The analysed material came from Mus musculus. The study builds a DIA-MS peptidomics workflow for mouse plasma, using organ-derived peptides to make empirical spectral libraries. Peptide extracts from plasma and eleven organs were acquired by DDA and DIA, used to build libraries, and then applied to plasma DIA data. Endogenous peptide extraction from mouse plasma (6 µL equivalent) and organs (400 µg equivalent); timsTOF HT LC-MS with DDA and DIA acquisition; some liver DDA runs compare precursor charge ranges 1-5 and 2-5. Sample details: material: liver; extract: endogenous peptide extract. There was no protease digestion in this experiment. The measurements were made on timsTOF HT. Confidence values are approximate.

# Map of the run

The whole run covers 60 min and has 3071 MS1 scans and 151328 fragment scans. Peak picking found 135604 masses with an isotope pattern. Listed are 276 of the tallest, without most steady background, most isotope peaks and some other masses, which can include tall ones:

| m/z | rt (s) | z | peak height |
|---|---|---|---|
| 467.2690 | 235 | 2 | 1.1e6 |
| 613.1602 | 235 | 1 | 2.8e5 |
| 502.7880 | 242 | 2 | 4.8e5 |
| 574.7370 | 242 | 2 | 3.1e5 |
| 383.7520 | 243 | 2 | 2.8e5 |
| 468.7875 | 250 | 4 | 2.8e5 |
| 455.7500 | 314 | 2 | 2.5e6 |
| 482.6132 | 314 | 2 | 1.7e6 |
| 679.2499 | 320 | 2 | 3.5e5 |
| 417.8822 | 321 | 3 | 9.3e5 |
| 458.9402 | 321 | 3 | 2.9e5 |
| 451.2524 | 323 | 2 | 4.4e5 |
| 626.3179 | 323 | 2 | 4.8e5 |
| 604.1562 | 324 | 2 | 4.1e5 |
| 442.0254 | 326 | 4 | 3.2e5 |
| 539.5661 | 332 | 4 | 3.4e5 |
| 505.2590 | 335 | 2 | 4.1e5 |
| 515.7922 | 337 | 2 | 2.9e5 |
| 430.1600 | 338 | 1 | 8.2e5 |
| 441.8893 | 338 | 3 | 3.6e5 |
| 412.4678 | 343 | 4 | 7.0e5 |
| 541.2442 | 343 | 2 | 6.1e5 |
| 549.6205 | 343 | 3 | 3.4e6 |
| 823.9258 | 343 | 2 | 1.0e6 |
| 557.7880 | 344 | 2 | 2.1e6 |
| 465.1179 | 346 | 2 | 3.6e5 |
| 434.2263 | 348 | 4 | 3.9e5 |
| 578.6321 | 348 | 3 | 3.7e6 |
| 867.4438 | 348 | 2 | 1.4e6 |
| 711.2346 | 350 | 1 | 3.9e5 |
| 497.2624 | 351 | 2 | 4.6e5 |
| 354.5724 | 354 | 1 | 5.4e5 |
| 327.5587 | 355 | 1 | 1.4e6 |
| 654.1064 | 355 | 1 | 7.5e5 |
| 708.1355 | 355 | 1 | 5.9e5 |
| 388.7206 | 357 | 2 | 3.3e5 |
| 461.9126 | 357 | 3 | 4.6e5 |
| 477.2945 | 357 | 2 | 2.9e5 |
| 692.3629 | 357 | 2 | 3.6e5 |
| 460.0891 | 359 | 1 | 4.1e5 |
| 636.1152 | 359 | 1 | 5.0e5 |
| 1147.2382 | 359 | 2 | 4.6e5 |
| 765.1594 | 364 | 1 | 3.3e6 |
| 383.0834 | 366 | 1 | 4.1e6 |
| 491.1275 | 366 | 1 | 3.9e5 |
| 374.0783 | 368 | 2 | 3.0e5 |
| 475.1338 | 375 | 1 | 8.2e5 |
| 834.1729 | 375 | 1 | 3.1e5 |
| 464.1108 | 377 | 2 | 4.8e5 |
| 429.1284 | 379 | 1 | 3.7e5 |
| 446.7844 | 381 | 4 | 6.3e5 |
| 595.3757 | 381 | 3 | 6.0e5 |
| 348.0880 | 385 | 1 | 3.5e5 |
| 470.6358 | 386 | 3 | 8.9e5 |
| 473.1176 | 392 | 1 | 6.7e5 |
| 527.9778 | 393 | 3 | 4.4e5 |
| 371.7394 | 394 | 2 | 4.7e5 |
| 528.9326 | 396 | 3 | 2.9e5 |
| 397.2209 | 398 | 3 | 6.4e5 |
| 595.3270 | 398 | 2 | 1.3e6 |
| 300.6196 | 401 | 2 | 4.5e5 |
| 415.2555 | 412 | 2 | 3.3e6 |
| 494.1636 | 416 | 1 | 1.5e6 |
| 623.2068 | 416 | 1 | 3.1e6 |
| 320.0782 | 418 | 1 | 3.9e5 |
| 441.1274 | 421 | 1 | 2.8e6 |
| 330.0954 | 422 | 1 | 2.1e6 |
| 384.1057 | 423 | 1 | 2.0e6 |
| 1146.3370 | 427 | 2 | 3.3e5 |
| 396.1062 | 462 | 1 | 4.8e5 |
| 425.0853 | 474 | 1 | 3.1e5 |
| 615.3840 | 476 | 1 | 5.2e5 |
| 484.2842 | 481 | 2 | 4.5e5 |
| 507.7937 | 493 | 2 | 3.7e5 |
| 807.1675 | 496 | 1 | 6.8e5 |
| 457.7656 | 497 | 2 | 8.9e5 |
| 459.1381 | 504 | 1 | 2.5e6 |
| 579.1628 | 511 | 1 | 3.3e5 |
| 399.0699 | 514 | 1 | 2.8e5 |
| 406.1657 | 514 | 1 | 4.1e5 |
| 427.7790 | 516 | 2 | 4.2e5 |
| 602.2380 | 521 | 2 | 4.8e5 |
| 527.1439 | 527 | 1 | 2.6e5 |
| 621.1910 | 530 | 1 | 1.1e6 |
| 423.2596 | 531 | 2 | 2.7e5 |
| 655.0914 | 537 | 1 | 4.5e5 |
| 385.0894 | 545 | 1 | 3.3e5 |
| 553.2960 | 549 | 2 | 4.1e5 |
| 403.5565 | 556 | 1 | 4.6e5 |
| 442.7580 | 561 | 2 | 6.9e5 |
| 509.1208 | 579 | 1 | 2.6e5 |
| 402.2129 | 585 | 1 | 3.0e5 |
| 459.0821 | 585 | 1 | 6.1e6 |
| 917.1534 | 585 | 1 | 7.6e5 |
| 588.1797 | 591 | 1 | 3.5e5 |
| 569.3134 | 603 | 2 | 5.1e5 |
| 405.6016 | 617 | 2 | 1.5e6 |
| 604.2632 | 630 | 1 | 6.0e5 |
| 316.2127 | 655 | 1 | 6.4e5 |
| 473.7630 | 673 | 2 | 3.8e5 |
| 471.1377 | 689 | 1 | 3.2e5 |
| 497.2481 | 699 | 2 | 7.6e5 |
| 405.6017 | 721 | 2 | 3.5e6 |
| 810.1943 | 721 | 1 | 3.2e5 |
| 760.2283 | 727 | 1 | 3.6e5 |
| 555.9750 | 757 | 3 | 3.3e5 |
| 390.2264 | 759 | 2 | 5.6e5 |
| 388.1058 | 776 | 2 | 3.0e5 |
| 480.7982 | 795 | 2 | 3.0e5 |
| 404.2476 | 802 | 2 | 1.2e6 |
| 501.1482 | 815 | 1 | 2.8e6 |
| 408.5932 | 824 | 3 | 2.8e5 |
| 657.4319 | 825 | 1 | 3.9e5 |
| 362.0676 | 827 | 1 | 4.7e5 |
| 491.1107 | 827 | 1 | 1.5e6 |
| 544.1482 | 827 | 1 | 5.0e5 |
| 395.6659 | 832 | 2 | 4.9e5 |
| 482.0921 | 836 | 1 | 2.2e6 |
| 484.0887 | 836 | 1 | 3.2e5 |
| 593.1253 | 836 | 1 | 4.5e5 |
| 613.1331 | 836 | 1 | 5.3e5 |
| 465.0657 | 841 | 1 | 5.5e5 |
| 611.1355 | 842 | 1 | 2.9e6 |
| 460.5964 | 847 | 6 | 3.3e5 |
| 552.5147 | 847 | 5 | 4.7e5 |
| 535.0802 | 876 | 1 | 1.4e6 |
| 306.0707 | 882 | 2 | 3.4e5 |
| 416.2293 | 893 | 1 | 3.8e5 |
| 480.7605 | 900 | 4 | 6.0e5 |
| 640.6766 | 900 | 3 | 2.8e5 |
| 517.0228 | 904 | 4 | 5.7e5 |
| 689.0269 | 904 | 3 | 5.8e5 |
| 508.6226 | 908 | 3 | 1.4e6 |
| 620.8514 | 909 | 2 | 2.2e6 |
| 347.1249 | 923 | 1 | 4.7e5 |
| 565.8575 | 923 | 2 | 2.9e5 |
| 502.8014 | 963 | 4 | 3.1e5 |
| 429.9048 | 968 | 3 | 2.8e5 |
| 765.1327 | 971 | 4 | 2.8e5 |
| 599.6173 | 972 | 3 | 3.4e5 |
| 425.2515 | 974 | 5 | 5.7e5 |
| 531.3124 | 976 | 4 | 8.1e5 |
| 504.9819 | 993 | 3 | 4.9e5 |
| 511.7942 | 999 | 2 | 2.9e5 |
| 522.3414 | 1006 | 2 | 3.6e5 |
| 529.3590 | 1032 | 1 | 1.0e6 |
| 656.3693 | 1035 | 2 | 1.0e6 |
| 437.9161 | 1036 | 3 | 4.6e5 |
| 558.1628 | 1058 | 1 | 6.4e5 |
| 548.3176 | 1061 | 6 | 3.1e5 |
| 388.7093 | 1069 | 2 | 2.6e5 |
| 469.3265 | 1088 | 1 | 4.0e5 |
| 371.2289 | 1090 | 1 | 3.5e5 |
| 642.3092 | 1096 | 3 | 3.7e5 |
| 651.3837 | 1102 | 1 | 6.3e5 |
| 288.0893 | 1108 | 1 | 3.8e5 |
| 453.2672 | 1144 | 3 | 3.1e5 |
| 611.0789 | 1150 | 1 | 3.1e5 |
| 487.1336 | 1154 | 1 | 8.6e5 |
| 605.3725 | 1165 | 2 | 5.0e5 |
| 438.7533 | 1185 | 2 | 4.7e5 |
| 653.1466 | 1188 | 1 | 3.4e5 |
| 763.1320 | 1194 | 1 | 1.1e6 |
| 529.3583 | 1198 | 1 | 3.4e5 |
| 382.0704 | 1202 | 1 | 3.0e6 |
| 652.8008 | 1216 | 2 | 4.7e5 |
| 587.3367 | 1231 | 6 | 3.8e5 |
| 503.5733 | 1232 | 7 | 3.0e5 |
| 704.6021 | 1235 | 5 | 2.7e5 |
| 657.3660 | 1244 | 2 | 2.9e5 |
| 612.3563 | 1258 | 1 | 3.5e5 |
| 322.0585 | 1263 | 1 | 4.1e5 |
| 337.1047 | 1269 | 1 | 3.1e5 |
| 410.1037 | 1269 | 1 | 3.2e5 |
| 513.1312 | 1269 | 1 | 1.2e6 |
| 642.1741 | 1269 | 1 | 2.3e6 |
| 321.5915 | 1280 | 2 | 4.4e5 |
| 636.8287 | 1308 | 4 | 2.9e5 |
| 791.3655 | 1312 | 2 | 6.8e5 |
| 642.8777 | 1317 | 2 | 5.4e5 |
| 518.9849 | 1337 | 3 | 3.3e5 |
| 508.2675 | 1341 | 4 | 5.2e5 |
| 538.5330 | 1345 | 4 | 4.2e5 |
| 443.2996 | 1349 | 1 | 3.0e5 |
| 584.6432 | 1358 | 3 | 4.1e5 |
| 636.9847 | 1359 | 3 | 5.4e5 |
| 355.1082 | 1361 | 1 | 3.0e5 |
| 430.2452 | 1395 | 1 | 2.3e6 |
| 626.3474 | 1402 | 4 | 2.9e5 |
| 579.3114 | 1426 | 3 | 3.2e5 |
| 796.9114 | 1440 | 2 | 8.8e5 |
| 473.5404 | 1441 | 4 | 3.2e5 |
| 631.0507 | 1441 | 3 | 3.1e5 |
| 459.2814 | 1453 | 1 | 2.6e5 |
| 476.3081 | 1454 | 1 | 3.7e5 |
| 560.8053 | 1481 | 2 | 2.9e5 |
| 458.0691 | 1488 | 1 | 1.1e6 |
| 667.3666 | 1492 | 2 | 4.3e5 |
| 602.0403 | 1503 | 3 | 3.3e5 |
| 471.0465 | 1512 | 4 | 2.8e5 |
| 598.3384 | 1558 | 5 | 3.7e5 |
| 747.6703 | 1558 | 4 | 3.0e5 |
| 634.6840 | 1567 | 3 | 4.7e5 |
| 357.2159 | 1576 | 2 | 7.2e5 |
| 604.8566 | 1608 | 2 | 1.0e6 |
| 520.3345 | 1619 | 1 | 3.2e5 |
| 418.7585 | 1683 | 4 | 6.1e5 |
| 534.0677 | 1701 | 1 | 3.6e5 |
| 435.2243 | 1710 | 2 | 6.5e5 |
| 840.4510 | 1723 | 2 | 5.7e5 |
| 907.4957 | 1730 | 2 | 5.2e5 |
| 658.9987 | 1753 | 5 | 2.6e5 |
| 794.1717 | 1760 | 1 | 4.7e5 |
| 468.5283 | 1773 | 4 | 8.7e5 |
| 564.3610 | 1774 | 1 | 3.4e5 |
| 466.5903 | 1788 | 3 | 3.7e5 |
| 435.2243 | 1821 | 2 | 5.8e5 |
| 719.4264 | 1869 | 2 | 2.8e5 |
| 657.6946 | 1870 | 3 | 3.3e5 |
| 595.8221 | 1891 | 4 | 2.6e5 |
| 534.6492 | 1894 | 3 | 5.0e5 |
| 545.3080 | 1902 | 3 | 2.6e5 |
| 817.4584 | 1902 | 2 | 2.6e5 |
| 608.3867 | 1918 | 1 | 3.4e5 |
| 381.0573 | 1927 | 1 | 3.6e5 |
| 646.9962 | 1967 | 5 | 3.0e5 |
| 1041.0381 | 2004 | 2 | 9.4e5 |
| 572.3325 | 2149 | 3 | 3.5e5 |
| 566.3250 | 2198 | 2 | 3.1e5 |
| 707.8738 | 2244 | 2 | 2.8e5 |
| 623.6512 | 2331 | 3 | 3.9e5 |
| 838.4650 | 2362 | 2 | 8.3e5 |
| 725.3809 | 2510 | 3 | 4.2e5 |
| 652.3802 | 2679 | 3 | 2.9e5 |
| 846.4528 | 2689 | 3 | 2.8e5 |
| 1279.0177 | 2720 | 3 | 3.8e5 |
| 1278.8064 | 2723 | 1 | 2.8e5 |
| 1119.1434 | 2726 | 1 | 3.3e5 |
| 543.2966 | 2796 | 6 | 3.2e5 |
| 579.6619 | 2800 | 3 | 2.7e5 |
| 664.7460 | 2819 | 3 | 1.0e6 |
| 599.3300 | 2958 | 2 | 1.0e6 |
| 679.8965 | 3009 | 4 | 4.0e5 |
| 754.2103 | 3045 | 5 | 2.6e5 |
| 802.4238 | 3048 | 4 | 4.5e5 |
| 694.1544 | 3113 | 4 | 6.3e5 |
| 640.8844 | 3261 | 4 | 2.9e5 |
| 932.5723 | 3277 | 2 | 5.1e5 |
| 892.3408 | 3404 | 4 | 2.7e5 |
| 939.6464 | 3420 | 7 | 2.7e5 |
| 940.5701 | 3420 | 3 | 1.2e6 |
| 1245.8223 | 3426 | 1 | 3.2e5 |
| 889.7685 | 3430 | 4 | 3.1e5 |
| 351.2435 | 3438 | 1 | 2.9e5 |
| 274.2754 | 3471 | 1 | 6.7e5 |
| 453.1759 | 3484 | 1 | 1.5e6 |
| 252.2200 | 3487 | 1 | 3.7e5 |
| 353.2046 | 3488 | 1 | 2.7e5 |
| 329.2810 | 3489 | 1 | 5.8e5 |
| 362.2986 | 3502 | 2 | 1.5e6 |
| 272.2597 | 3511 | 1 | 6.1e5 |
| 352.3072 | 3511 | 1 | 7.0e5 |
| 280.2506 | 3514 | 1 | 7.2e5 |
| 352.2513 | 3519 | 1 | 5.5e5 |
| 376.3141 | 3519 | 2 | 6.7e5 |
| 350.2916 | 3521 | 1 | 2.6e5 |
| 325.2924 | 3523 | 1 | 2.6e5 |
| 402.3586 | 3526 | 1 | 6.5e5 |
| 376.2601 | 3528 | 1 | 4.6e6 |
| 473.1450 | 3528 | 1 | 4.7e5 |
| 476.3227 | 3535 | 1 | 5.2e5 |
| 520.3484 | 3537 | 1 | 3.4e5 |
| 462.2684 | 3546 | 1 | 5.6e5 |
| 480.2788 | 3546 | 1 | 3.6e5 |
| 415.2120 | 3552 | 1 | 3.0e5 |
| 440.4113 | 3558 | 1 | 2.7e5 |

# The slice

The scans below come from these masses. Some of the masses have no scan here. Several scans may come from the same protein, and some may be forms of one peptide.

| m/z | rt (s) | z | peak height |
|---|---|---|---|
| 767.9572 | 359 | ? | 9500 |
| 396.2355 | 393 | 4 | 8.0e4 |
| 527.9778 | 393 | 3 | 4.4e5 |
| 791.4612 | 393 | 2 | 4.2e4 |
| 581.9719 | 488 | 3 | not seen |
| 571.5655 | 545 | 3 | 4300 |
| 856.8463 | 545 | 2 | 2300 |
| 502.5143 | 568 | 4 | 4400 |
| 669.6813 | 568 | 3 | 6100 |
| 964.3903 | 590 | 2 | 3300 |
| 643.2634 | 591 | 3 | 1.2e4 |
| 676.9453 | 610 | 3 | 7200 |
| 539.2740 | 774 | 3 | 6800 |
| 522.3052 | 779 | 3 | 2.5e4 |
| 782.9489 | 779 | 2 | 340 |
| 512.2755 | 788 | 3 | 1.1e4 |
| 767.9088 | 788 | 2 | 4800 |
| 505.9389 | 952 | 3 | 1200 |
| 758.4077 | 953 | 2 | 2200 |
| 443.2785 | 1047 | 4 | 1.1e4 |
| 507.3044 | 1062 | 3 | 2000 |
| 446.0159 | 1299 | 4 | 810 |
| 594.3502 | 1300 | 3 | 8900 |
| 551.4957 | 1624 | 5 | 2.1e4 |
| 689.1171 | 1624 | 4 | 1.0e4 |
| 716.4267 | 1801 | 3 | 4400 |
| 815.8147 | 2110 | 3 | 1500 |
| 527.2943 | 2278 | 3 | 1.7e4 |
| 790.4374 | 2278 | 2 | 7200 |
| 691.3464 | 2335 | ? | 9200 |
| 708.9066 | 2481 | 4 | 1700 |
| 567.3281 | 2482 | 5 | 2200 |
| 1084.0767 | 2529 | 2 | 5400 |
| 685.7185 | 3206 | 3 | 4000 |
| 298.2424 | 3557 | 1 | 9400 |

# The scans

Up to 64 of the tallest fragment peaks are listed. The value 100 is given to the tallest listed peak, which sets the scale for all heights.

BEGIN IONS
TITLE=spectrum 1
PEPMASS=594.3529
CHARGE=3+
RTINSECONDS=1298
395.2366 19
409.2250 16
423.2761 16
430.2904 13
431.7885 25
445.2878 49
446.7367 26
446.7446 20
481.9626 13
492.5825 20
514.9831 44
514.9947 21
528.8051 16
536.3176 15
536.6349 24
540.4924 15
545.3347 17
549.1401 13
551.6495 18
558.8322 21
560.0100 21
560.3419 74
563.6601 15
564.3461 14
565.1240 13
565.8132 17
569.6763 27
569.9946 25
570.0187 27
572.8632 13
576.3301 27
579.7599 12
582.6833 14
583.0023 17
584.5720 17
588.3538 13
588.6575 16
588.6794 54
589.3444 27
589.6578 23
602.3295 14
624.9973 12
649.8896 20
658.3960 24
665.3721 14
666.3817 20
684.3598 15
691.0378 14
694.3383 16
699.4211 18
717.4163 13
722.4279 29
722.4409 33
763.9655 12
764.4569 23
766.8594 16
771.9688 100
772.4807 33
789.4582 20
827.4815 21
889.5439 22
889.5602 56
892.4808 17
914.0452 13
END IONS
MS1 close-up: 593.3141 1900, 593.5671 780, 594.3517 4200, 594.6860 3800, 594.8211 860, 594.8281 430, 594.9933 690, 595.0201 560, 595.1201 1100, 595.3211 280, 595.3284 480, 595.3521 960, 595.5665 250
ID: KSLRKYLPESLKVYG
Match probability: 0.90
Also possible: none found
Peak assignments: [(771.9688, "b(13)++"), (889.5602, "b(7)"), (588.6794, "p-NH3+++"), (445.2878, "b(7)++"), (722.4409, "b(12)++"), (658.3960, "b(11)++"), (666.3817, "y(6)"), (649.8896, "b(11)-NH3++"), (446.7446, "y(8)++"), (551.6495, "y(14)+++"), (892.4808, "y(8)"), (588.3538, "p-H2O+++")]

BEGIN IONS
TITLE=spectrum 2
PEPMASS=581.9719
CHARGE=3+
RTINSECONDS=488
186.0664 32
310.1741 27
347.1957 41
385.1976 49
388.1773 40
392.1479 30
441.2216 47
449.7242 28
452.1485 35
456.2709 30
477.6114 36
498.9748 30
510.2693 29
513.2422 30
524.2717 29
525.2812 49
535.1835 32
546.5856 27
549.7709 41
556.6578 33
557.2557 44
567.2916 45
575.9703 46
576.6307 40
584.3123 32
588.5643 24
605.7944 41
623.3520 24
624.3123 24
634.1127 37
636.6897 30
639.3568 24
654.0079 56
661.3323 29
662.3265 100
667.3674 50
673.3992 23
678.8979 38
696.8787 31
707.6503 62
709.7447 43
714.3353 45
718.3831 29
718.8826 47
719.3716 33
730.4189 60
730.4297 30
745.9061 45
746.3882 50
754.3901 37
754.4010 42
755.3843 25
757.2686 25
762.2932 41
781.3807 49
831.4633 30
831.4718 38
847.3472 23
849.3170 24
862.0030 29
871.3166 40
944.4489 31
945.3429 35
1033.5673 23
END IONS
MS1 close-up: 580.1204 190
ID: HVDSGKSTTTGHLIYK
Match probability: 0.90
Also possible: none found
Peak assignments: [(575.9703, "p-H2O+++"), (831.4718, "y(7)"), (754.3901, "y(14)++"), (696.8787, "y(13)++"), (730.4297, "y(6)"), (661.3323, "b(13)++"), (310.1741, "y(2)"), (624.3123, "b(6)"), (673.3992, "y(5)"), (1033.5673, "y(9)")]

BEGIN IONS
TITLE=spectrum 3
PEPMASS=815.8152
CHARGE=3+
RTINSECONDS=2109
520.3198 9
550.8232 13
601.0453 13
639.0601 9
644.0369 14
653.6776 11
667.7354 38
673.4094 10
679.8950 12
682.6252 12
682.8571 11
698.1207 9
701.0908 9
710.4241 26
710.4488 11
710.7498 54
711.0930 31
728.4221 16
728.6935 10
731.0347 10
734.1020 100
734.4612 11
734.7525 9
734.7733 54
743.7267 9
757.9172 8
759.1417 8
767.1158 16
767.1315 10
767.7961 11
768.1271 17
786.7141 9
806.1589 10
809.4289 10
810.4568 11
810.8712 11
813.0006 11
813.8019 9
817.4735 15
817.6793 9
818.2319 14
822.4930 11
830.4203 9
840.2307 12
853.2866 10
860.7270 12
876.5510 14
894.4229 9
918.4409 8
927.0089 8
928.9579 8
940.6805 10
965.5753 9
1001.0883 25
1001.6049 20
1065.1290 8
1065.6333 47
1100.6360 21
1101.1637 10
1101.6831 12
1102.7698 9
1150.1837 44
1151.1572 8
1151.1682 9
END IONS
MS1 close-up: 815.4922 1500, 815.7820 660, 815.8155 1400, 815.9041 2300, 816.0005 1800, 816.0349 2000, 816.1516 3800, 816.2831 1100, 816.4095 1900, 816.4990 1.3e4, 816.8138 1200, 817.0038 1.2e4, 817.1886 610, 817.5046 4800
ID: TVKKIAIFGATGRTGLTTLAQAVQ
Match probability: 0.60
Also possible: none found
Peak assignments: [(1150.1837, "b(23)++"), (1001.0883, "b(20)++"), (1100.6360, "b(22)++"), (965.5753, "b(19)++"), (1065.1290, "b(21)++")]

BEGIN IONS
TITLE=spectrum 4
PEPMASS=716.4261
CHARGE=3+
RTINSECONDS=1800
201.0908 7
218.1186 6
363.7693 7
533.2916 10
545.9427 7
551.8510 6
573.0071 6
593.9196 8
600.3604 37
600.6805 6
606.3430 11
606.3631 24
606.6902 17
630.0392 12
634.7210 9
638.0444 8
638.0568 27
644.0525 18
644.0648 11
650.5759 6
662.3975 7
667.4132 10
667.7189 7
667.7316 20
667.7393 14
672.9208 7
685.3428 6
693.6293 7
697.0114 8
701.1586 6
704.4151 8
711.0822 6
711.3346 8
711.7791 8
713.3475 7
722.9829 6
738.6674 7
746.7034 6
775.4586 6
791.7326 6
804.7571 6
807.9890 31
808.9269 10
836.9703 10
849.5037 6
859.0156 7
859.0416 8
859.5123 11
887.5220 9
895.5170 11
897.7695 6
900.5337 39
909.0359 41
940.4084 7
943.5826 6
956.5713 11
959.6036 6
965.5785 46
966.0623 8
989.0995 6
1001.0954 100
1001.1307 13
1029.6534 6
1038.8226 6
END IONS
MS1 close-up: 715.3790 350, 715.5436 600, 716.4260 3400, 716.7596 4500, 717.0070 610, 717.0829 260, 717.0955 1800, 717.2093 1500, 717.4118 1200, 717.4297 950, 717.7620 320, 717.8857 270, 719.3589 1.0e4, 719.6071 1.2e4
ID: TVKKIAIFGATGRTGLTTLAQ
Match probability: 0.90
Also possible: none found
Peak assignments: [(1001.0954, "b(20)++"), (965.5785, "b(19)++"), (909.0359, "b(18)++"), (807.9890, "b(16)++"), (956.5713, "b(19)-H2O++"), (533.2916, "y(5)"), (836.9703, "y(17)-H2O++"), (1029.6534, "b(10)"), (849.5037, "b(17)-H2O++")]

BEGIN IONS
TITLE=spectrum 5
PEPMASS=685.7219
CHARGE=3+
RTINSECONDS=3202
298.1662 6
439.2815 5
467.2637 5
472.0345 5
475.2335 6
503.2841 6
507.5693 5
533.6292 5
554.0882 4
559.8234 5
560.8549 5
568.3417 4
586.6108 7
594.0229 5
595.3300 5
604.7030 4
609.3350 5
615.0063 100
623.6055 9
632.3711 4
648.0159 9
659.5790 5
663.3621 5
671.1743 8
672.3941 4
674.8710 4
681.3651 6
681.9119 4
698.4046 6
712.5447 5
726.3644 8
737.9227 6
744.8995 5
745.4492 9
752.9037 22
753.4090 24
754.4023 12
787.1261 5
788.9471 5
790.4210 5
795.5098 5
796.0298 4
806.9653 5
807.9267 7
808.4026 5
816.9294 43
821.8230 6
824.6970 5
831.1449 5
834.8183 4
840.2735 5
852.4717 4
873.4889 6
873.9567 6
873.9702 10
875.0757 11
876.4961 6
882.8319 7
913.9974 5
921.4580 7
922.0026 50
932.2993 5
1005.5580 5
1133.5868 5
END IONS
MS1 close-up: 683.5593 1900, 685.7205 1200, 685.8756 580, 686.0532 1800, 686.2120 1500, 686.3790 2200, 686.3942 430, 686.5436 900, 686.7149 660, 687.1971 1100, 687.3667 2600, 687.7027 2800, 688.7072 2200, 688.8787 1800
ID: IVPLQGAQMLQMLEKSLR
Match probability: 0.90
Also possible: none found
Peak assignments: [(615.0063, "y(16)+++"), (922.0026, "y(16)++"), (816.9294, "y(14)++"), (753.4090, "y(13)++ M+1"), (752.9037, "y(13)++"), (745.4492, "y(6)"), (807.9267, "y(14)-H2O++"), (873.4889, "y(15)++"), (876.4961, "y(7)"), (467.2637, "int PLQGA"), (808.4026, "y(14)-NH3++"), (632.3711, "y(5)")]

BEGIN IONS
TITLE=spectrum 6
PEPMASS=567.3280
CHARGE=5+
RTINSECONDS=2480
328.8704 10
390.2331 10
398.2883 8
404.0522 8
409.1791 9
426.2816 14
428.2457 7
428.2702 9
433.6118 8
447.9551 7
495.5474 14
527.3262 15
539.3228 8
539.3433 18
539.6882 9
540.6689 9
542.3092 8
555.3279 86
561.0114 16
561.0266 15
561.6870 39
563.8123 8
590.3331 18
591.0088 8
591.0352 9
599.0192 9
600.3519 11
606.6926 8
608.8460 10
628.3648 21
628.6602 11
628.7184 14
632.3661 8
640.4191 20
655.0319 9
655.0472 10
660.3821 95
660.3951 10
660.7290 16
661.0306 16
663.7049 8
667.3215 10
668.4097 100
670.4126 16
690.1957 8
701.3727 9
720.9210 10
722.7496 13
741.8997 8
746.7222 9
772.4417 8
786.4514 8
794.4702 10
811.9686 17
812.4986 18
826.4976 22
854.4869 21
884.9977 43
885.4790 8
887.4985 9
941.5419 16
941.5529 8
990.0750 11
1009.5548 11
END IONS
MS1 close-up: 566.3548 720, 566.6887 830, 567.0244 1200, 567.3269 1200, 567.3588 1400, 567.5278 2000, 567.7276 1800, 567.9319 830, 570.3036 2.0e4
ID: RVLGELWPLFGGRLTKPERGKLFY
Match probability: 0.90
Also possible: none found
Peak assignments: [(668.4097, "b(6)"), (660.3821, "y(17)+++"), (555.3279, "b(5)"), (884.9977, "y(15)++"), (826.4976, "a(7)"), (854.4869, "b(7)"), (640.4191, "a(6)"), (590.3331, "y(15)+++"), (941.5419, "y(16)++"), (426.2816, "b(4)"), (1009.5548, "y(8)"), (990.0750, "y(17)++"), (398.2883, "a(4)")]

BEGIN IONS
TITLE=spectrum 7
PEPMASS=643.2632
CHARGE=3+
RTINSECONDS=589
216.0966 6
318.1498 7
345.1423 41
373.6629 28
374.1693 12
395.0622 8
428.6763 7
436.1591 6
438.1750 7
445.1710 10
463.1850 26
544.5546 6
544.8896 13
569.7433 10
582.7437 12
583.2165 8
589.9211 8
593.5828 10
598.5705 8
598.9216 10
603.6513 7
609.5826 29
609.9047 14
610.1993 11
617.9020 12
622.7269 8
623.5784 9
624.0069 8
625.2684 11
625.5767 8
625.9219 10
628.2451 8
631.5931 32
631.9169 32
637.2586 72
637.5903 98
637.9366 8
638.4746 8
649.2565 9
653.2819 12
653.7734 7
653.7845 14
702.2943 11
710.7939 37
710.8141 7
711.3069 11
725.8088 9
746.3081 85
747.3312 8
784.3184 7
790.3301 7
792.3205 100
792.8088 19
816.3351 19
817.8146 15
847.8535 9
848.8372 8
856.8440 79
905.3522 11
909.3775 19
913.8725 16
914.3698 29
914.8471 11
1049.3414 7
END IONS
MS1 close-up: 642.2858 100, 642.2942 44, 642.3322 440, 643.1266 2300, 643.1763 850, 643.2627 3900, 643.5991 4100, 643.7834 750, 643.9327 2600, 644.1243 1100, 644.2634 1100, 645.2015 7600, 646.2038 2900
ID: TNEYDGHTTYPSHQYD
Match probability: 0.99
Also possible: none found
Peak assignments: [(792.3205, "y(13)++"), (637.5903, "p-NH3+++"), (746.3081, "y(6)"), (856.8440, "y(14)++"), (637.2586, "p-H2O+++"), (345.1423, "b(3)"), (710.7939, "y(12)++"), (914.3698, "y(15)++ M+1"), (609.5826, "y(15)+++"), (373.6629, "y(6)++"), (909.3775, "y(7)"), (816.3351, "b(14)++"), (913.8725, "y(15)++"), (653.7845, "y(11)++ M+1"), (582.7437, "b(10)-H2O++"), (653.2819, "y(11)++"), (905.3522, "y(15)-NH3++"), (847.8535, "y(14)-H2O++"), (649.2565, "y(5)"), (583.2165, "b(10)-NH3++"), (216.0966, "b(2)")]

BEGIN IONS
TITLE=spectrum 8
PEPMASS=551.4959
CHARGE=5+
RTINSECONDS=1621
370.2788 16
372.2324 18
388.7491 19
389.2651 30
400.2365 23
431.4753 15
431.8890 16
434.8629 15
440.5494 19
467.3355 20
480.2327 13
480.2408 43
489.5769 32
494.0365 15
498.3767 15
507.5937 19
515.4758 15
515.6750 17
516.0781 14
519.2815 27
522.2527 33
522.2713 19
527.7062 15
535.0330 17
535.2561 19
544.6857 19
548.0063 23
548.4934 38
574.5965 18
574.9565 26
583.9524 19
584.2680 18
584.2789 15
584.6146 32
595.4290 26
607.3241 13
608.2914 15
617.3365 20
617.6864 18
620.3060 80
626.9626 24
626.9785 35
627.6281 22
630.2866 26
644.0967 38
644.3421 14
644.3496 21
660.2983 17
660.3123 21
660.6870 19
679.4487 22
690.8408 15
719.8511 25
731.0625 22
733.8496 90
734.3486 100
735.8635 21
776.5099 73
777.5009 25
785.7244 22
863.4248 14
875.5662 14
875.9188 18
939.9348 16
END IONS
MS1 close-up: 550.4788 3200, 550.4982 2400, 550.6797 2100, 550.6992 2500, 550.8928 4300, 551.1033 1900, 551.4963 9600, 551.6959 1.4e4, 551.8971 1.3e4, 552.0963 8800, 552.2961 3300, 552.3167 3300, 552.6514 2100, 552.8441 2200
ID: RTAAYGHFGRDSFPWEVPKKLKY
Match probability: 0.90
Also possible: none found
Peak assignments: [(734.3486, "b(13)++ M+1"), (733.8496, "b(13)++"), (620.3060, "b(6)"), (776.5099, "y(6)"), (489.5769, "b(13)+++"), (595.4290, "int PKKLK"), (626.9626, "b(16)+++"), (400.2365, "b(4)"), (679.4487, "y(5)"), (731.0625, "y(18)+++"), (660.3123, "b(12)++"), (617.3365, "y(15)+++"), (467.3355, "int PKKL"), (583.9524, "b(15)+++"), (440.5494, "b(12)+++"), (388.7491, "y(6)++"), (372.2324, "a(4)"), (939.9348, "b(16)++"), (370.2788, "int KKL"), (608.2914, "b(11)-NH3++"), (498.3767, "int KKLK"), (875.5662, "y(7)")]

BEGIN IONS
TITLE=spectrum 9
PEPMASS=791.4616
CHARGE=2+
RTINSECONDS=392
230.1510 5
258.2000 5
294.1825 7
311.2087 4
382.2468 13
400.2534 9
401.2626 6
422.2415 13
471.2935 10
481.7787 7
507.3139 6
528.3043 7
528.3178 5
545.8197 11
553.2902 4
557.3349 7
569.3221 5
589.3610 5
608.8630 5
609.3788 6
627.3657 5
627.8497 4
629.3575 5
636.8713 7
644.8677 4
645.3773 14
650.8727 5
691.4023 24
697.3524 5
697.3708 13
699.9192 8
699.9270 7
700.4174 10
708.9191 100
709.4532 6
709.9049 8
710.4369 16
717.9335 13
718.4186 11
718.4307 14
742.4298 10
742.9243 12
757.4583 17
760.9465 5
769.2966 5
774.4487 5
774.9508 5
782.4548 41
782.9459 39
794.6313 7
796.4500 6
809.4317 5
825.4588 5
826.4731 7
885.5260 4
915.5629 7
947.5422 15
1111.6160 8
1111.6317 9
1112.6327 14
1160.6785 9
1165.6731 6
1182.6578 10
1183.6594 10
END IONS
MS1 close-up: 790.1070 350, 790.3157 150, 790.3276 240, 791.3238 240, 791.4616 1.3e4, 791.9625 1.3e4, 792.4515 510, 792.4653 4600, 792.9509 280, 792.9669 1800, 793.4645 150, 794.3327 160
ID: VTKAAGTKKQFQKF
Match probability: 0.99
Also possible: none found
Peak assignments: [(708.9191, "b(13)++"), (782.4548, "p-H2O++"), (782.9459, "p-NH3++"), (691.4023, "y(12)++"), (757.4583, "b(8)"), (382.2468, "b(4)-H2O"), (422.2415, "y(3)"), (697.3708, "y(5)"), (471.2935, "b(5)"), (1183.6594, "y(10) M+1"), (700.4174, "b(13)-NH3++"), (1182.6578, "y(10)"), (1160.6785, "b(11)"), (1111.6317, "y(9)"), (400.2534, "b(4)"), (699.9192, "b(13)-H2O++"), (294.1825, "y(2)"), (507.3139, "b(10)++"), (627.3657, "y(11)++"), (528.3178, "b(6)"), (825.4588, "y(6)"), (230.1510, "int TK"), (629.3575, "b(7)"), (311.2087, "b(3)-H2O"), (644.8677, "b(12)++")]

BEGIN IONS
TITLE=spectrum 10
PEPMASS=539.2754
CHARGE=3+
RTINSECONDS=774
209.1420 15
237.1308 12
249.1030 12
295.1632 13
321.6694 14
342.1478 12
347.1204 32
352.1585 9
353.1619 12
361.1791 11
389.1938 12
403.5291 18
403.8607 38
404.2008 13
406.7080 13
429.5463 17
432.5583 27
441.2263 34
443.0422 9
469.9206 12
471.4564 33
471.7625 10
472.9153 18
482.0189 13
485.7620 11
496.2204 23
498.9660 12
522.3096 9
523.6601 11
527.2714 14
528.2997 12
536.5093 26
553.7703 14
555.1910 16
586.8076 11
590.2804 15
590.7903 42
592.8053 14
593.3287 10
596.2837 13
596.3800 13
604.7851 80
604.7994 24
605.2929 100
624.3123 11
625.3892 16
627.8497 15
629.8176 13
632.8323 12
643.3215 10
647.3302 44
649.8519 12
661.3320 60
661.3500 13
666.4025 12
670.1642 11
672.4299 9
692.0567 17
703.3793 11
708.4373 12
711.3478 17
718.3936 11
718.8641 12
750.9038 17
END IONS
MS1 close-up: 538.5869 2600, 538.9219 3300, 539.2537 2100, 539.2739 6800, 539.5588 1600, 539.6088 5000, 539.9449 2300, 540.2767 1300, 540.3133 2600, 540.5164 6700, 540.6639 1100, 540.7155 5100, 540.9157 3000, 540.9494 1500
Relative to scan 2, this peptide measures about 128.09 Da lighter. Shared peaks include that scan's b(6) and b(13)++. Shifted by that mass, divided by the ion's charge: scan 2's y(7) to 703.3793 (y(6) here), y(13)++ to 632.8323 (y(12)++ here).
ID: HVDSGKSTTTGHLIY
Match probability: 0.99
Also possible: none found
Peak assignments: [(604.7851, "b(12)++"), (661.3320, "b(13)++"), (496.2204, "b(5)"), (711.3478, "b(7)"), (209.1420, "a(2)"), (295.1632, "y(2)"), (596.2837, "b(12)-NH3++"), (237.1308, "b(2)"), (632.8323, "y(12)++"), (624.3123, "b(6)"), (703.3793, "y(6)"), (352.1585, "b(3)")]

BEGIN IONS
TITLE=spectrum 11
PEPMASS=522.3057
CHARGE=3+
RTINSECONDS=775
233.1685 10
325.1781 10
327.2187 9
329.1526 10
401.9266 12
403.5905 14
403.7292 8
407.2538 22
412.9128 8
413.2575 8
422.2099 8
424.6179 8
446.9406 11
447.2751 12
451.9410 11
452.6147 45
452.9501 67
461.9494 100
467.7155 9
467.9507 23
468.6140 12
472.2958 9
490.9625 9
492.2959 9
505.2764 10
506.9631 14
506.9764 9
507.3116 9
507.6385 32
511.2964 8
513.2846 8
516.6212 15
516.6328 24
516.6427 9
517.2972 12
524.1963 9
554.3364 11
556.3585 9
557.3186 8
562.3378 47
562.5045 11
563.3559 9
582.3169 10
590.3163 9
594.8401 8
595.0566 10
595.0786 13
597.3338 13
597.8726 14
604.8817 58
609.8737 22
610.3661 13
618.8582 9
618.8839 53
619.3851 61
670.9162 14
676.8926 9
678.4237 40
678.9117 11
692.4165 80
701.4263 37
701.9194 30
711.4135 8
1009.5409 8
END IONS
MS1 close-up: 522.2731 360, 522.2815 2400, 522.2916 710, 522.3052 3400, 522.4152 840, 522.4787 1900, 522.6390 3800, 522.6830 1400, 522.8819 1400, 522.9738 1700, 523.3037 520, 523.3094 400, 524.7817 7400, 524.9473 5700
ID: GRLTKPERGKLFY
Match probability: 0.90
Also possible: none found
Peak assignments: [(692.4165, "b(12)++"), (619.3851, "b(11)++ M+1"), (618.8839, "b(11)++"), (562.3378, "b(10)++"), (516.6328, "p-NH3+++"), (609.8737, "b(11)-H2O++"), (610.3661, "b(11)-NH3++"), (505.2764, "y(8)++"), (329.1526, "y(2)"), (327.2187, "b(3)"), (556.3585, "b(5)"), (1009.5409, "y(8)"), (511.2964, "int KPER")]

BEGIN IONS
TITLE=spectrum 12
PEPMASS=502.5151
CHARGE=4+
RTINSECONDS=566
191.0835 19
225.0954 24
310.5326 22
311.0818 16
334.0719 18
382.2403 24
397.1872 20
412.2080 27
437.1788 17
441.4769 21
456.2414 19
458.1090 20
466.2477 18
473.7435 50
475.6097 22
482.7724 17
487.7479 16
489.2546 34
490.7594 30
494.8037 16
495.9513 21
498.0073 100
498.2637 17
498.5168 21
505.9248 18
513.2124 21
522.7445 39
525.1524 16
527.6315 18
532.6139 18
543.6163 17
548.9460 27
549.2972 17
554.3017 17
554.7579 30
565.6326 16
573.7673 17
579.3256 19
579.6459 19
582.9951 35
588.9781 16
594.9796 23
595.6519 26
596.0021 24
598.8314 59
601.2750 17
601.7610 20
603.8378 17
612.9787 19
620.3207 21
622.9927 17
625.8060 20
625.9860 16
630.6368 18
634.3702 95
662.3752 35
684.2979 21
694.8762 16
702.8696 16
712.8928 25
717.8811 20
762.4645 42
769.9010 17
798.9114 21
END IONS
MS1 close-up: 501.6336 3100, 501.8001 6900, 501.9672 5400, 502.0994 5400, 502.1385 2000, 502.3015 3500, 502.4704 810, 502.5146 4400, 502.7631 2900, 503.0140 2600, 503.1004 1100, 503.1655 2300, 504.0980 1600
ID: SHADTATKSGSTTKNRFVV
Match probability: 0.90
Also possible: none found
Peak assignments: [(498.0073, "p-H2O++++"), (634.3702, "y(5)"), (762.4645, "y(6)"), (662.3752, "y(12)++"), (712.8928, "y(13)++"), (225.0954, "b(2)"), (594.9796, "y(17)+++"), (684.2979, "b(7)")]

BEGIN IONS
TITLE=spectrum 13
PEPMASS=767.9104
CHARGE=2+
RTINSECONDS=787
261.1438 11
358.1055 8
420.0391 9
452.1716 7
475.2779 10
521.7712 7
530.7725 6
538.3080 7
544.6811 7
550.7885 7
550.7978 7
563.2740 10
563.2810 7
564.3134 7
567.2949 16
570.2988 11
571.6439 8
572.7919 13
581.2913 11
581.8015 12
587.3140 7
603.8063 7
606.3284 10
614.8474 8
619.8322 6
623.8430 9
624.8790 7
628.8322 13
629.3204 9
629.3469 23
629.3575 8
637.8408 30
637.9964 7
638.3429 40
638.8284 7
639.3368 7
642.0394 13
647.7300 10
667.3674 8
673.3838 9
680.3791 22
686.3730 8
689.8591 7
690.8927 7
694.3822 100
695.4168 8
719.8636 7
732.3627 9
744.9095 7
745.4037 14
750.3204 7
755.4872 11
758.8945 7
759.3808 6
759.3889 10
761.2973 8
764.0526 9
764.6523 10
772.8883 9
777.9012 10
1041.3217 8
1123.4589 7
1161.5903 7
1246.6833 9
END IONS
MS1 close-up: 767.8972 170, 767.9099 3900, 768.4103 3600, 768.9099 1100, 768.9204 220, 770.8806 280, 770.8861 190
ID: VTRKDGSASGTTLLE
Match probability: 0.90
Also possible: none found
Peak assignments: [(694.3822, "b(14)++"), (638.3429, "b(13)++ M+1"), (637.8408, "b(13)++"), (628.8322, "b(13)-H2O++"), (261.1438, "y(2)"), (581.2913, "b(12)++"), (759.3889, "p-NH3++"), (475.2779, "y(4)"), (629.3204, "b(13)-NH3++"), (521.7712, "b(11)-H2O++"), (1161.5903, "b(12)"), (530.7725, "b(11)++")]

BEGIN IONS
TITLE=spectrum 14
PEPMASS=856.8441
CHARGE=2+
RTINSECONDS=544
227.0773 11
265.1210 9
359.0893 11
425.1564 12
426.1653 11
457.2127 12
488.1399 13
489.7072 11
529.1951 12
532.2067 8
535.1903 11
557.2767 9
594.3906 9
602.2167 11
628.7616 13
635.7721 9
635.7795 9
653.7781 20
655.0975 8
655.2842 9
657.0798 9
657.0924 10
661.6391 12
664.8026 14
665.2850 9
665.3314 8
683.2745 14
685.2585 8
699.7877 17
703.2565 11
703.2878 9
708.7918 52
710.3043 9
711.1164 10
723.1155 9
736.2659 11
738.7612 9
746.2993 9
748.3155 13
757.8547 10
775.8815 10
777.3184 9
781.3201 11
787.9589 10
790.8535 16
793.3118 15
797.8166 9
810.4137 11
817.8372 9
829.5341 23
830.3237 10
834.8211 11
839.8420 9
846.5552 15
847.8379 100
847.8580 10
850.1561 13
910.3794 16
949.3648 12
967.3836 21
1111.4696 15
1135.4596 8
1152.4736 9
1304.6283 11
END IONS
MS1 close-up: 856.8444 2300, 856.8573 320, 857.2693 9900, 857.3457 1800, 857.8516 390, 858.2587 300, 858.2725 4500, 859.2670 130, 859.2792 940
ID: EYDGHTTYPSHQYD
Match probability: 0.90
Also possible: none found
Peak assignments: [(847.8379, "p-H2O++"), (708.7918, "b(12)++"), (967.3836, "b(8)"), (699.7877, "b(12)-H2O++"), (1111.4696, "y(9)"), (949.3648, "b(8)-H2O"), (602.2167, "b(5)"), (703.2565, "b(6)"), (781.3201, "b(13)-H2O++"), (635.7721, "b(11)-H2O++"), (265.1210, "a(2)"), (746.2993, "y(6)"), (685.2585, "b(6)-H2O")]

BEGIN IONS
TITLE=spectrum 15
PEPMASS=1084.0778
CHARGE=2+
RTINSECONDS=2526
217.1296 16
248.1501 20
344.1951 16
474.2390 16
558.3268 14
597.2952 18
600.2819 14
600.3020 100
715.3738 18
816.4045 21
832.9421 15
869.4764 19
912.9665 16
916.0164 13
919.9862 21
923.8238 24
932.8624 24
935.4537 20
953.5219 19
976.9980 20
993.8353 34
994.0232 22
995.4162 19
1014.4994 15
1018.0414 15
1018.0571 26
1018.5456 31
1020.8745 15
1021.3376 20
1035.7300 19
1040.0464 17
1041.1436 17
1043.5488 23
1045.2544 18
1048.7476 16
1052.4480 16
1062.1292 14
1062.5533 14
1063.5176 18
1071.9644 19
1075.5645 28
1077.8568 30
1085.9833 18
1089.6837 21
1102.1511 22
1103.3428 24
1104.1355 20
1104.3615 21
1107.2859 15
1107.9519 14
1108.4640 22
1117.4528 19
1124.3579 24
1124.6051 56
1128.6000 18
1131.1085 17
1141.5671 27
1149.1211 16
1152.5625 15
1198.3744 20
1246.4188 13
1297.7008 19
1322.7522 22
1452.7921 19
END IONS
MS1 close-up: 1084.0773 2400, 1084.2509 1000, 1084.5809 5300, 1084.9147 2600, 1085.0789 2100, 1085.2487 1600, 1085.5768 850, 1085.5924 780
ID: PFVELETNLPASRIPAGLEN
Match probability: 0.90
Also possible: none found
Peak assignments: [(600.3020, "y(6)"), (1124.6051, "y(11)"), (1018.5456, "b(19)++ M+1"), (1075.5645, "p-NH3++"), (1043.5488, "b(9)"), (816.4045, "b(7)"), (1452.7921, "y(14)"), (953.5219, "b(18)++"), (869.4764, "y(8)"), (715.3738, "b(6)"), (217.1296, "a(2)"), (344.1951, "b(3)"), (832.9421, "b(15)++"), (1018.0414, "b(19)++")]

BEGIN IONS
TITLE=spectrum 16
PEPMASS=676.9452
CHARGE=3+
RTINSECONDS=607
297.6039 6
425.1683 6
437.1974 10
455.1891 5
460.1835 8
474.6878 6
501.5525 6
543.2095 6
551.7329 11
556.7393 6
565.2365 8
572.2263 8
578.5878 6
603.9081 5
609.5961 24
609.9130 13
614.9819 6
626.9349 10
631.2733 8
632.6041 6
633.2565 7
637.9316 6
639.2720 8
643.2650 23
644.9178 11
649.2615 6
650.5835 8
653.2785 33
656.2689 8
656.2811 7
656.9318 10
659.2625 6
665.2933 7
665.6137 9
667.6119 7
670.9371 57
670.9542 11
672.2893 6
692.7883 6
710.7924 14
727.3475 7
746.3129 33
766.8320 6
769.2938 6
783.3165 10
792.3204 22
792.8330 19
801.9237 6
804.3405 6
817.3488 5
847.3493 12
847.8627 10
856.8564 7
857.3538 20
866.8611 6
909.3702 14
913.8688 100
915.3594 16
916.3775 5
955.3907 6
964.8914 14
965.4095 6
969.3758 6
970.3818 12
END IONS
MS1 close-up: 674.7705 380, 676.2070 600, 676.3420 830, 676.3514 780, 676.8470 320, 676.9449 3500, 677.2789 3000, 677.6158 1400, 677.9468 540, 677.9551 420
Relative to scan 7, this peptide measures about 101.05 Da heavier. The peaks in common include that scan's y(5), y(6), y(7), y(11)++, y(12)++, y(13)++, y(14)++ and y(15)++. Shifted by that mass, divided by the ion's charge: that scan's b(14)++ to 866.8611 (b(15)++ here), y(15)+++ to 643.2650 (y(16)+++ here).
ID: TTNEYDGHTTYPSHQYD
Match probability: 0.99
Also possible: none found
Peak assignments: [(913.8688, "y(15)++"), (670.9371, "p-H2O+++"), (746.3129, "y(6)"), (653.2785, "y(11)++"), (643.2650, "y(16)+++"), (792.3204, "y(13)++"), (909.3702, "y(7)"), (710.7924, "y(12)++"), (551.7329, "b(10)-H2O++"), (783.3165, "y(13)-H2O++"), (633.2565, "b(11)-H2O++"), (856.8564, "y(14)++"), (425.1683, "y(3)"), (955.3907, "y(16)-H2O++"), (649.2615, "y(5)"), (866.8611, "b(15)++"), (455.1891, "y(7)++")]

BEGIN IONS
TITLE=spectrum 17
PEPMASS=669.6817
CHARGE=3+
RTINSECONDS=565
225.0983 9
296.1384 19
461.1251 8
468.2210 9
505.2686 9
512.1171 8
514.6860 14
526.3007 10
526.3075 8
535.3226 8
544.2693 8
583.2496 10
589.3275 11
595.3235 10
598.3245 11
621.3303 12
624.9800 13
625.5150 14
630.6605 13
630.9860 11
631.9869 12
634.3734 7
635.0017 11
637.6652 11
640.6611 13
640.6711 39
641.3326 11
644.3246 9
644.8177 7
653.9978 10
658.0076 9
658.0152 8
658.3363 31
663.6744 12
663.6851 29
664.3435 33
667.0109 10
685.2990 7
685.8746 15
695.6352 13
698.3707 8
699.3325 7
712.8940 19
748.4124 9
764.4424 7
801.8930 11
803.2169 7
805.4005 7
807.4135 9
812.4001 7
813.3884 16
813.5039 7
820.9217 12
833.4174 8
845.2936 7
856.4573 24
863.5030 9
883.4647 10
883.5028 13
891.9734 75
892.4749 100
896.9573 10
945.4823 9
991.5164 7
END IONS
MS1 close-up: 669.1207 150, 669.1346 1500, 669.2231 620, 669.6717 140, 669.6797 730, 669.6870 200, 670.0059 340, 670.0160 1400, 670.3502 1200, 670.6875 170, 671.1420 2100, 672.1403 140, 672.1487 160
Same neutral mass as scan 12, at another charge and at about the same time. The peaks in common include scan 12's b(2), y(5) and y(13)++.
ID: SHADTATKSGSTTKNRFVV
Match probability: 0.99
Also possible: none found
Peak assignments: [(892.4749, "y(17)++ M+1"), (891.9734, "y(17)++"), (640.6711, "y(18)+++"), (856.4573, "y(16)++"), (712.8940, "y(13)++"), (296.1384, "b(3)"), (813.3884, "b(16)-H2O++"), (663.6744, "p-H2O+++"), (589.3275, "y(11)-H2O++"), (598.3245, "y(11)++"), (583.2496, "b(6)"), (526.3007, "y(9)++"), (883.4647, "y(17)-NH3++"), (945.4823, "b(18)++"), (748.4124, "y(14)++"), (225.0983, "b(2)"), (863.5030, "y(7)"), (634.3734, "y(5)"), (812.4001, "b(8)")]

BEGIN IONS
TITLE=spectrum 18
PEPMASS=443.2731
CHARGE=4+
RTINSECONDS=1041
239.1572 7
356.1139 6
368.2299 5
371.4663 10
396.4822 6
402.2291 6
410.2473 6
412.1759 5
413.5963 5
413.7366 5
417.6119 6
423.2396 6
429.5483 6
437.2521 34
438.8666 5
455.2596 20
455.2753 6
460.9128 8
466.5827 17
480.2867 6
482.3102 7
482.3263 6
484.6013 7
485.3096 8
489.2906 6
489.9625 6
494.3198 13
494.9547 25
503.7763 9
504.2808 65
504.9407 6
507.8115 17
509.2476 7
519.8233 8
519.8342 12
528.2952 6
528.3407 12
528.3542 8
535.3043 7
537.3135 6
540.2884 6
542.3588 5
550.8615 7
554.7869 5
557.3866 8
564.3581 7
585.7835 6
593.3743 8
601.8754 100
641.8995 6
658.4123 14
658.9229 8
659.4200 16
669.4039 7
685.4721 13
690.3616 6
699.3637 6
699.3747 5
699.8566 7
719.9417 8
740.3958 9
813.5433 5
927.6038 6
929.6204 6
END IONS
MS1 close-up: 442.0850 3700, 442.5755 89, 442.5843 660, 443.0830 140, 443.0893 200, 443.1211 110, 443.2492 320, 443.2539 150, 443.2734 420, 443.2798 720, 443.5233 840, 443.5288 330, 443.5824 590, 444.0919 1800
ID: KQPTIFQNKKRVLLG
Match probability: 0.90
Also possible: none found
Peak assignments: [(601.8754, "y(10)++"), (437.2521, "b(4)-H2O"), (455.2596, "b(4)"), (658.4123, "y(11)++"), (685.4721, "y(6)"), (528.3407, "y(9)++"), (519.8233, "y(9)-NH3++"), (557.3866, "y(5)"), (927.6038, "y(8)")]

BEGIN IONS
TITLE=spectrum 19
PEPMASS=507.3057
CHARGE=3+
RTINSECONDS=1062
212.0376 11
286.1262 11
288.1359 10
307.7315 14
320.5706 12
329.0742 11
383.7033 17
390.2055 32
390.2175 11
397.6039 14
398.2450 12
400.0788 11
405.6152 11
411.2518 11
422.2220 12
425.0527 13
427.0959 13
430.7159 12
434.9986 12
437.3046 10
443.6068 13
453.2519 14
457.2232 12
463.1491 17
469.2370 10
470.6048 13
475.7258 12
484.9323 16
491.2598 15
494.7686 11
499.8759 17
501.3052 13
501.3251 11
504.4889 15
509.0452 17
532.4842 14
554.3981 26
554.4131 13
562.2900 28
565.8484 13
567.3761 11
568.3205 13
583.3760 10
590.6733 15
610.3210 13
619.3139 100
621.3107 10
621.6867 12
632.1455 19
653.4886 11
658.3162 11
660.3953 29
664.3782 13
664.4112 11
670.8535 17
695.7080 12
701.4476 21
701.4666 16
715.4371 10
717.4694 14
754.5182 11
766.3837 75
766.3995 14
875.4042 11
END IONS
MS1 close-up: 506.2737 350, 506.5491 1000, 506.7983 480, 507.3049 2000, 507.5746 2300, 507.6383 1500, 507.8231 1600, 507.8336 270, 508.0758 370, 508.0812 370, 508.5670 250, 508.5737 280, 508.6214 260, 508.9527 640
ID: TVKKIAIFGATGRTG
Match probability: 0.90
Also possible: none found
Peak assignments: [(619.3139, "y(7)"), (766.3837, "y(8)"), (390.2055, "y(4)"), (660.3953, "y(13)++"), (562.2900, "y(6)"), (383.7033, "y(8)++"), (491.2598, "y(5)"), (565.8484, "b(11)++"), (501.3052, "p-H2O+++"), (754.5182, "b(7)")]

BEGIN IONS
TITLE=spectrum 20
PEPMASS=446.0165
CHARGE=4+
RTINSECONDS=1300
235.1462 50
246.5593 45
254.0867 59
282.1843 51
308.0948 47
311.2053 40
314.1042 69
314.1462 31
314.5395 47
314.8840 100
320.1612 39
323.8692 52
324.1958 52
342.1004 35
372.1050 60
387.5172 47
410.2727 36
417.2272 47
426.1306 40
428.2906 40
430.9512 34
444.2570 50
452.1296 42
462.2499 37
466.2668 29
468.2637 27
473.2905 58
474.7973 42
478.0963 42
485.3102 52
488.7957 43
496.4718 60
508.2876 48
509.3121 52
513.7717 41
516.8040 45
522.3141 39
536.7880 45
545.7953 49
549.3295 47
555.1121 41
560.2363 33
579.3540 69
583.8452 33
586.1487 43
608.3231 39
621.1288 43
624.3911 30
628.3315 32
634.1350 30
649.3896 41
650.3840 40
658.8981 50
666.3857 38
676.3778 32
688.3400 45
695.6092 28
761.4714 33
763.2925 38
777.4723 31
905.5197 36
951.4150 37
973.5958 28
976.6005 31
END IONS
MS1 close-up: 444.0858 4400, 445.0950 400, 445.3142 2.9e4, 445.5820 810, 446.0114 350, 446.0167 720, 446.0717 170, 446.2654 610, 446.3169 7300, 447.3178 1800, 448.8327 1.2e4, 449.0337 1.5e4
ID: KSLRKYLPESLKVYG
Match probability: 0.90
Also possible: none found
Peak assignments: [(579.3540, "y(5)"), (485.3102, "b(4)"), (549.3295, "b(9)-H2O++"), (649.3896, "b(11)-H2O++"), (311.2053, "b(3)-H2O"), (320.1612, "y(3)-H2O"), (666.3857, "y(6)"), (466.2668, "y(4)")]

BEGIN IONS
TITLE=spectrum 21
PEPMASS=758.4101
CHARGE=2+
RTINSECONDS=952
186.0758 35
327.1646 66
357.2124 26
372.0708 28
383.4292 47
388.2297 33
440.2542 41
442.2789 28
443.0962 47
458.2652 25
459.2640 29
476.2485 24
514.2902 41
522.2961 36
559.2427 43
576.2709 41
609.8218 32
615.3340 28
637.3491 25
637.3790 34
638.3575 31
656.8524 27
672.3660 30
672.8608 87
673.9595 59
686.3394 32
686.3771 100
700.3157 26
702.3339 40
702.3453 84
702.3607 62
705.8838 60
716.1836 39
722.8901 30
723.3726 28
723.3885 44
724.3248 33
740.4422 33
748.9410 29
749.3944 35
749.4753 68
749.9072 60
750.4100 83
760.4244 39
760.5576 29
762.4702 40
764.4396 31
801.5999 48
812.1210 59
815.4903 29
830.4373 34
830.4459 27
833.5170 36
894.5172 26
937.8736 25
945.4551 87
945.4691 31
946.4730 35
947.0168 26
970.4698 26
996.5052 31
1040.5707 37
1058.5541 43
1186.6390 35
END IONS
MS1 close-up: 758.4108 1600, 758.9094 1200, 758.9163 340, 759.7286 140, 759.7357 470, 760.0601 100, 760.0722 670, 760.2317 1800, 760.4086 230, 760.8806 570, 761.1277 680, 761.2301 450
ID: ATATILDKPEDRVS
Match probability: 0.99
Also possible: none found
Peak assignments: [(686.3771, "b(7)"), (702.3453, "y(6)"), (327.1646, "b(4)-H2O"), (705.8838, "b(13)++"), (723.3885, "y(13)++ M+1"), (1058.5541, "y(9)"), (440.2542, "b(5)-H2O"), (1040.5707, "b(10)"), (946.4730, "y(8) M+1"), (830.4373, "y(7)"), (945.4691, "y(8)"), (672.3660, "y(12)++"), (722.8901, "y(13)++"), (357.2124, "int LDK"), (458.2652, "b(5)"), (476.2485, "y(4)")]

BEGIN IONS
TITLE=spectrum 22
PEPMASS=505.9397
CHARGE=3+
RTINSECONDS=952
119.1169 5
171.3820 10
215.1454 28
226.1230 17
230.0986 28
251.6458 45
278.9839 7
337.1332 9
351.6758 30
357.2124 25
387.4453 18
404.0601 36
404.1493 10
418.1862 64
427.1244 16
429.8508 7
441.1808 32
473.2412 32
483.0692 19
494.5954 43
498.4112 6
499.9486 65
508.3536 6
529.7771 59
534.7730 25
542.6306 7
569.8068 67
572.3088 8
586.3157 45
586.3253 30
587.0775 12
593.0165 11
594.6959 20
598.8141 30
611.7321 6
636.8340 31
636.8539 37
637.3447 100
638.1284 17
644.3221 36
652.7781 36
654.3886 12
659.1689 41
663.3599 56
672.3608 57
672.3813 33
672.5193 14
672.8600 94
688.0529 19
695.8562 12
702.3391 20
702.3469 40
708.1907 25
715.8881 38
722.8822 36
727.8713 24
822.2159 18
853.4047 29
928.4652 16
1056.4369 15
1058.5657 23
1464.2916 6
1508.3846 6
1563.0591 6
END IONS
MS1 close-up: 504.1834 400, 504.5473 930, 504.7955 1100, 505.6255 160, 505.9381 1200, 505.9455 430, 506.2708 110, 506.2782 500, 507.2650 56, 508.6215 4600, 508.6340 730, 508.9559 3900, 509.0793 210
The same neutral mass as scan 21, in a different charge state and at about the same time. Shared peaks include that scan's y(6), y(9), y(12)++ and y(13)++.
ID: ATATILDKPEDRVS
Match probability: 0.99
Also possible: none found
Peak assignments: [(529.7771, "y(9)++"), (672.3608, "y(12)++"), (663.3599, "y(12)-H2O++"), (586.3157, "y(10)++"), (722.8822, "y(13)++"), (473.2412, "y(8)++"), (636.8340, "y(11)++"), (351.6758, "y(6)++"), (357.2124, "int LDK"), (1058.5657, "y(9)"), (702.3391, "y(6)"), (226.1230, "b(3)-H2O")]

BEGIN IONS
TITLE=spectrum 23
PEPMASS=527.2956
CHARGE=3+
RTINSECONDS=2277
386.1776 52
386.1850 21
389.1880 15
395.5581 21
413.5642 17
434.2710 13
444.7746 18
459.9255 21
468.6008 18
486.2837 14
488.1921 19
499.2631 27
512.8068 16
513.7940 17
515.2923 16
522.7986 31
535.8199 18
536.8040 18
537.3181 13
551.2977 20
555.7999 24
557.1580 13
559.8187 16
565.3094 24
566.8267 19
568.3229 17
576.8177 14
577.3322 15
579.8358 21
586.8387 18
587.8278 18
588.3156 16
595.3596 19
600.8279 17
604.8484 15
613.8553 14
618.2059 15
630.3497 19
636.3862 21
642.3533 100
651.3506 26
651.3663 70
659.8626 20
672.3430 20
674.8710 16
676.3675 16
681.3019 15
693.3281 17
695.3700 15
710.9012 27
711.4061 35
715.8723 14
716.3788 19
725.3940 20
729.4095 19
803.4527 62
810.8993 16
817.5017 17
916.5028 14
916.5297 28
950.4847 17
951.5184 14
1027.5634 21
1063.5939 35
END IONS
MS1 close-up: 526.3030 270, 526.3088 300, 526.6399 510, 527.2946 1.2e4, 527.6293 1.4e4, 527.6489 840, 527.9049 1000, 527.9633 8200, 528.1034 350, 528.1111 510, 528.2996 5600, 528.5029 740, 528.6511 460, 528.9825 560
ID: AWQIGKKGTVMTFL
Match probability: 0.90
Also possible: none found
Peak assignments: [(386.1776, "b(3)"), (1063.5939, "y(10)-H2O"), (499.2631, "b(4)"), (651.3506, "b(12)++"), (716.3788, "b(13)-NH3++"), (600.8279, "b(11)++")]

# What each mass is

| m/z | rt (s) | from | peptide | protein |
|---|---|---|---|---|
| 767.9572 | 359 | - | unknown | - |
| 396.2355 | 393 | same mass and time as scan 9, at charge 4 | VTKAAGTKKQFQKF | Rps11 |
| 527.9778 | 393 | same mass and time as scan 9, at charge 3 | VTKAAGTKKQFQKF | Rps11 |
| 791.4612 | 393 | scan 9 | VTKAAGTKKQFQKF | Rps11 |
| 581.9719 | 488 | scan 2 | HVDSGKSTTTGHLIYK | Eef1a1 (or a close relative) |
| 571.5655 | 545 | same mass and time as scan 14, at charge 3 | EYDGHTTYPSHQYD | Blvrb |
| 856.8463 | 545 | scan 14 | EYDGHTTYPSHQYD | Blvrb |
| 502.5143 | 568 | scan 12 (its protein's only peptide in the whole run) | SHADTATKSGSTTKNRFVV | Eif4e (rests on one peptide) |
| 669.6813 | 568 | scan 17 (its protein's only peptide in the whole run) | SHADTATKSGSTTKNRFVV | Eif4e (rests on one peptide) |
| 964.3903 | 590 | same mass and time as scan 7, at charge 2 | TNEYDGHTTYPSHQYD | Blvrb |
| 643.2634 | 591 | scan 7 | TNEYDGHTTYPSHQYD | Blvrb |
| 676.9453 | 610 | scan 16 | TTNEYDGHTTYPSHQYD | Blvrb |
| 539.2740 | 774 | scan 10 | HVDSGKSTTTGHLIY | Eef1a1 (or a close relative) |
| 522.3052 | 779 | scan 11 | GRLTKPERGKLFY | Abcd3 |
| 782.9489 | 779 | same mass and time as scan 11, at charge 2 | GRLTKPERGKLFY | Abcd3 |
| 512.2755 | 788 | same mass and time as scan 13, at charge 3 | VTRKDGSASGTTLLE | Eef1a1 |
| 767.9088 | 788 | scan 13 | VTRKDGSASGTTLLE | Eef1a1 |
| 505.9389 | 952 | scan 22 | ATATILDKPEDRVS | Ddt |
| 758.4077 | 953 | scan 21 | ATATILDKPEDRVS | Ddt |
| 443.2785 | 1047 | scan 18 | KQPTIFQNKKRVLLG | Rps11 |
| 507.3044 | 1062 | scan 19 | TVKKIAIFGATGRTG | Blvrb |
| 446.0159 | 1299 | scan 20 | KSLRKYLPESLKVYG | Glyat |
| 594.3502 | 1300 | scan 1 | KSLRKYLPESLKVYG | Glyat |
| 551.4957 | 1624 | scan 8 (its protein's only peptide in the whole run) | RTAAYGHFGRDSFPWEVPKKLKY | Mat2a (rests on one peptide) |
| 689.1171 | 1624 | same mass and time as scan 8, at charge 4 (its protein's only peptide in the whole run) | RTAAYGHFGRDSFPWEVPKKLKY | Mat2a (rests on one peptide) |
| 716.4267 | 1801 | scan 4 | TVKKIAIFGATGRTGLTTLAQ | Blvrb |
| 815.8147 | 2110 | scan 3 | TVKKIAIFGATGRTGLTTLAQAVQ (uncertain) | Blvrb, if the peptide is right |
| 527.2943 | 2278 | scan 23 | AWQIGKKGTVMTFL | Ddt |
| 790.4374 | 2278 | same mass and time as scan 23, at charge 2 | AWQIGKKGTVMTFL | Ddt |
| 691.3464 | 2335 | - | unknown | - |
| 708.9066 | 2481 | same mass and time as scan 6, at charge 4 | RVLGELWPLFGGRLTKPERGKLFY | Abcd3 |
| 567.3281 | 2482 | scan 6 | RVLGELWPLFGGRLTKPERGKLFY | Abcd3 |
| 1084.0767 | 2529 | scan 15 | PFVELETNLPASRIPAGLEN | Ddt |
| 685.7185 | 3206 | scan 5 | IVPLQGAQMLQMLEKSLR | Glyat |
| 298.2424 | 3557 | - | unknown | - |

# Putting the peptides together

- Scans 1, 5 and 20: 2 peptides of Glycine N-acyltransferase (Glyat, Q91XE0). These scans cover residues 2-30 of its 296 residues.
- Scans 2, 10 and 13: 3 peptides of Elongation factor 1-alpha 1 (Eef1a1, P10126). These scans cover residues 15-30 and 216-230 of its 462 residues. 2 of the peptides could also come from a close relative.
- Scans 4, 7, 14, 16 and 19: 5 peptides of Flavin reductase (NADPH) (Blvrb, Q923D2). These scans cover residues 2-22 and 190-206 of its 206 residues. Scan 3 may belong here too.
- Scans 6 and 11: 2 peptides of ATP-binding cassette sub-family D member 3 (Abcd3, P55096). These scans cover residues 484-507 of its 659 residues.
- Scans 9 and 18: 2 peptides of Small ribosomal subunit protein uS17 (Rps11, P62281). These scans cover residues 12-26 and 145-158 of its 158 residues.
- Scans 15, 21, 22 and 23: 3 peptides of D-dopachrome decarboxylase (Ddt, O35215). These scans cover residues 2-21, 26-39 and 105-118 of its 118 residues.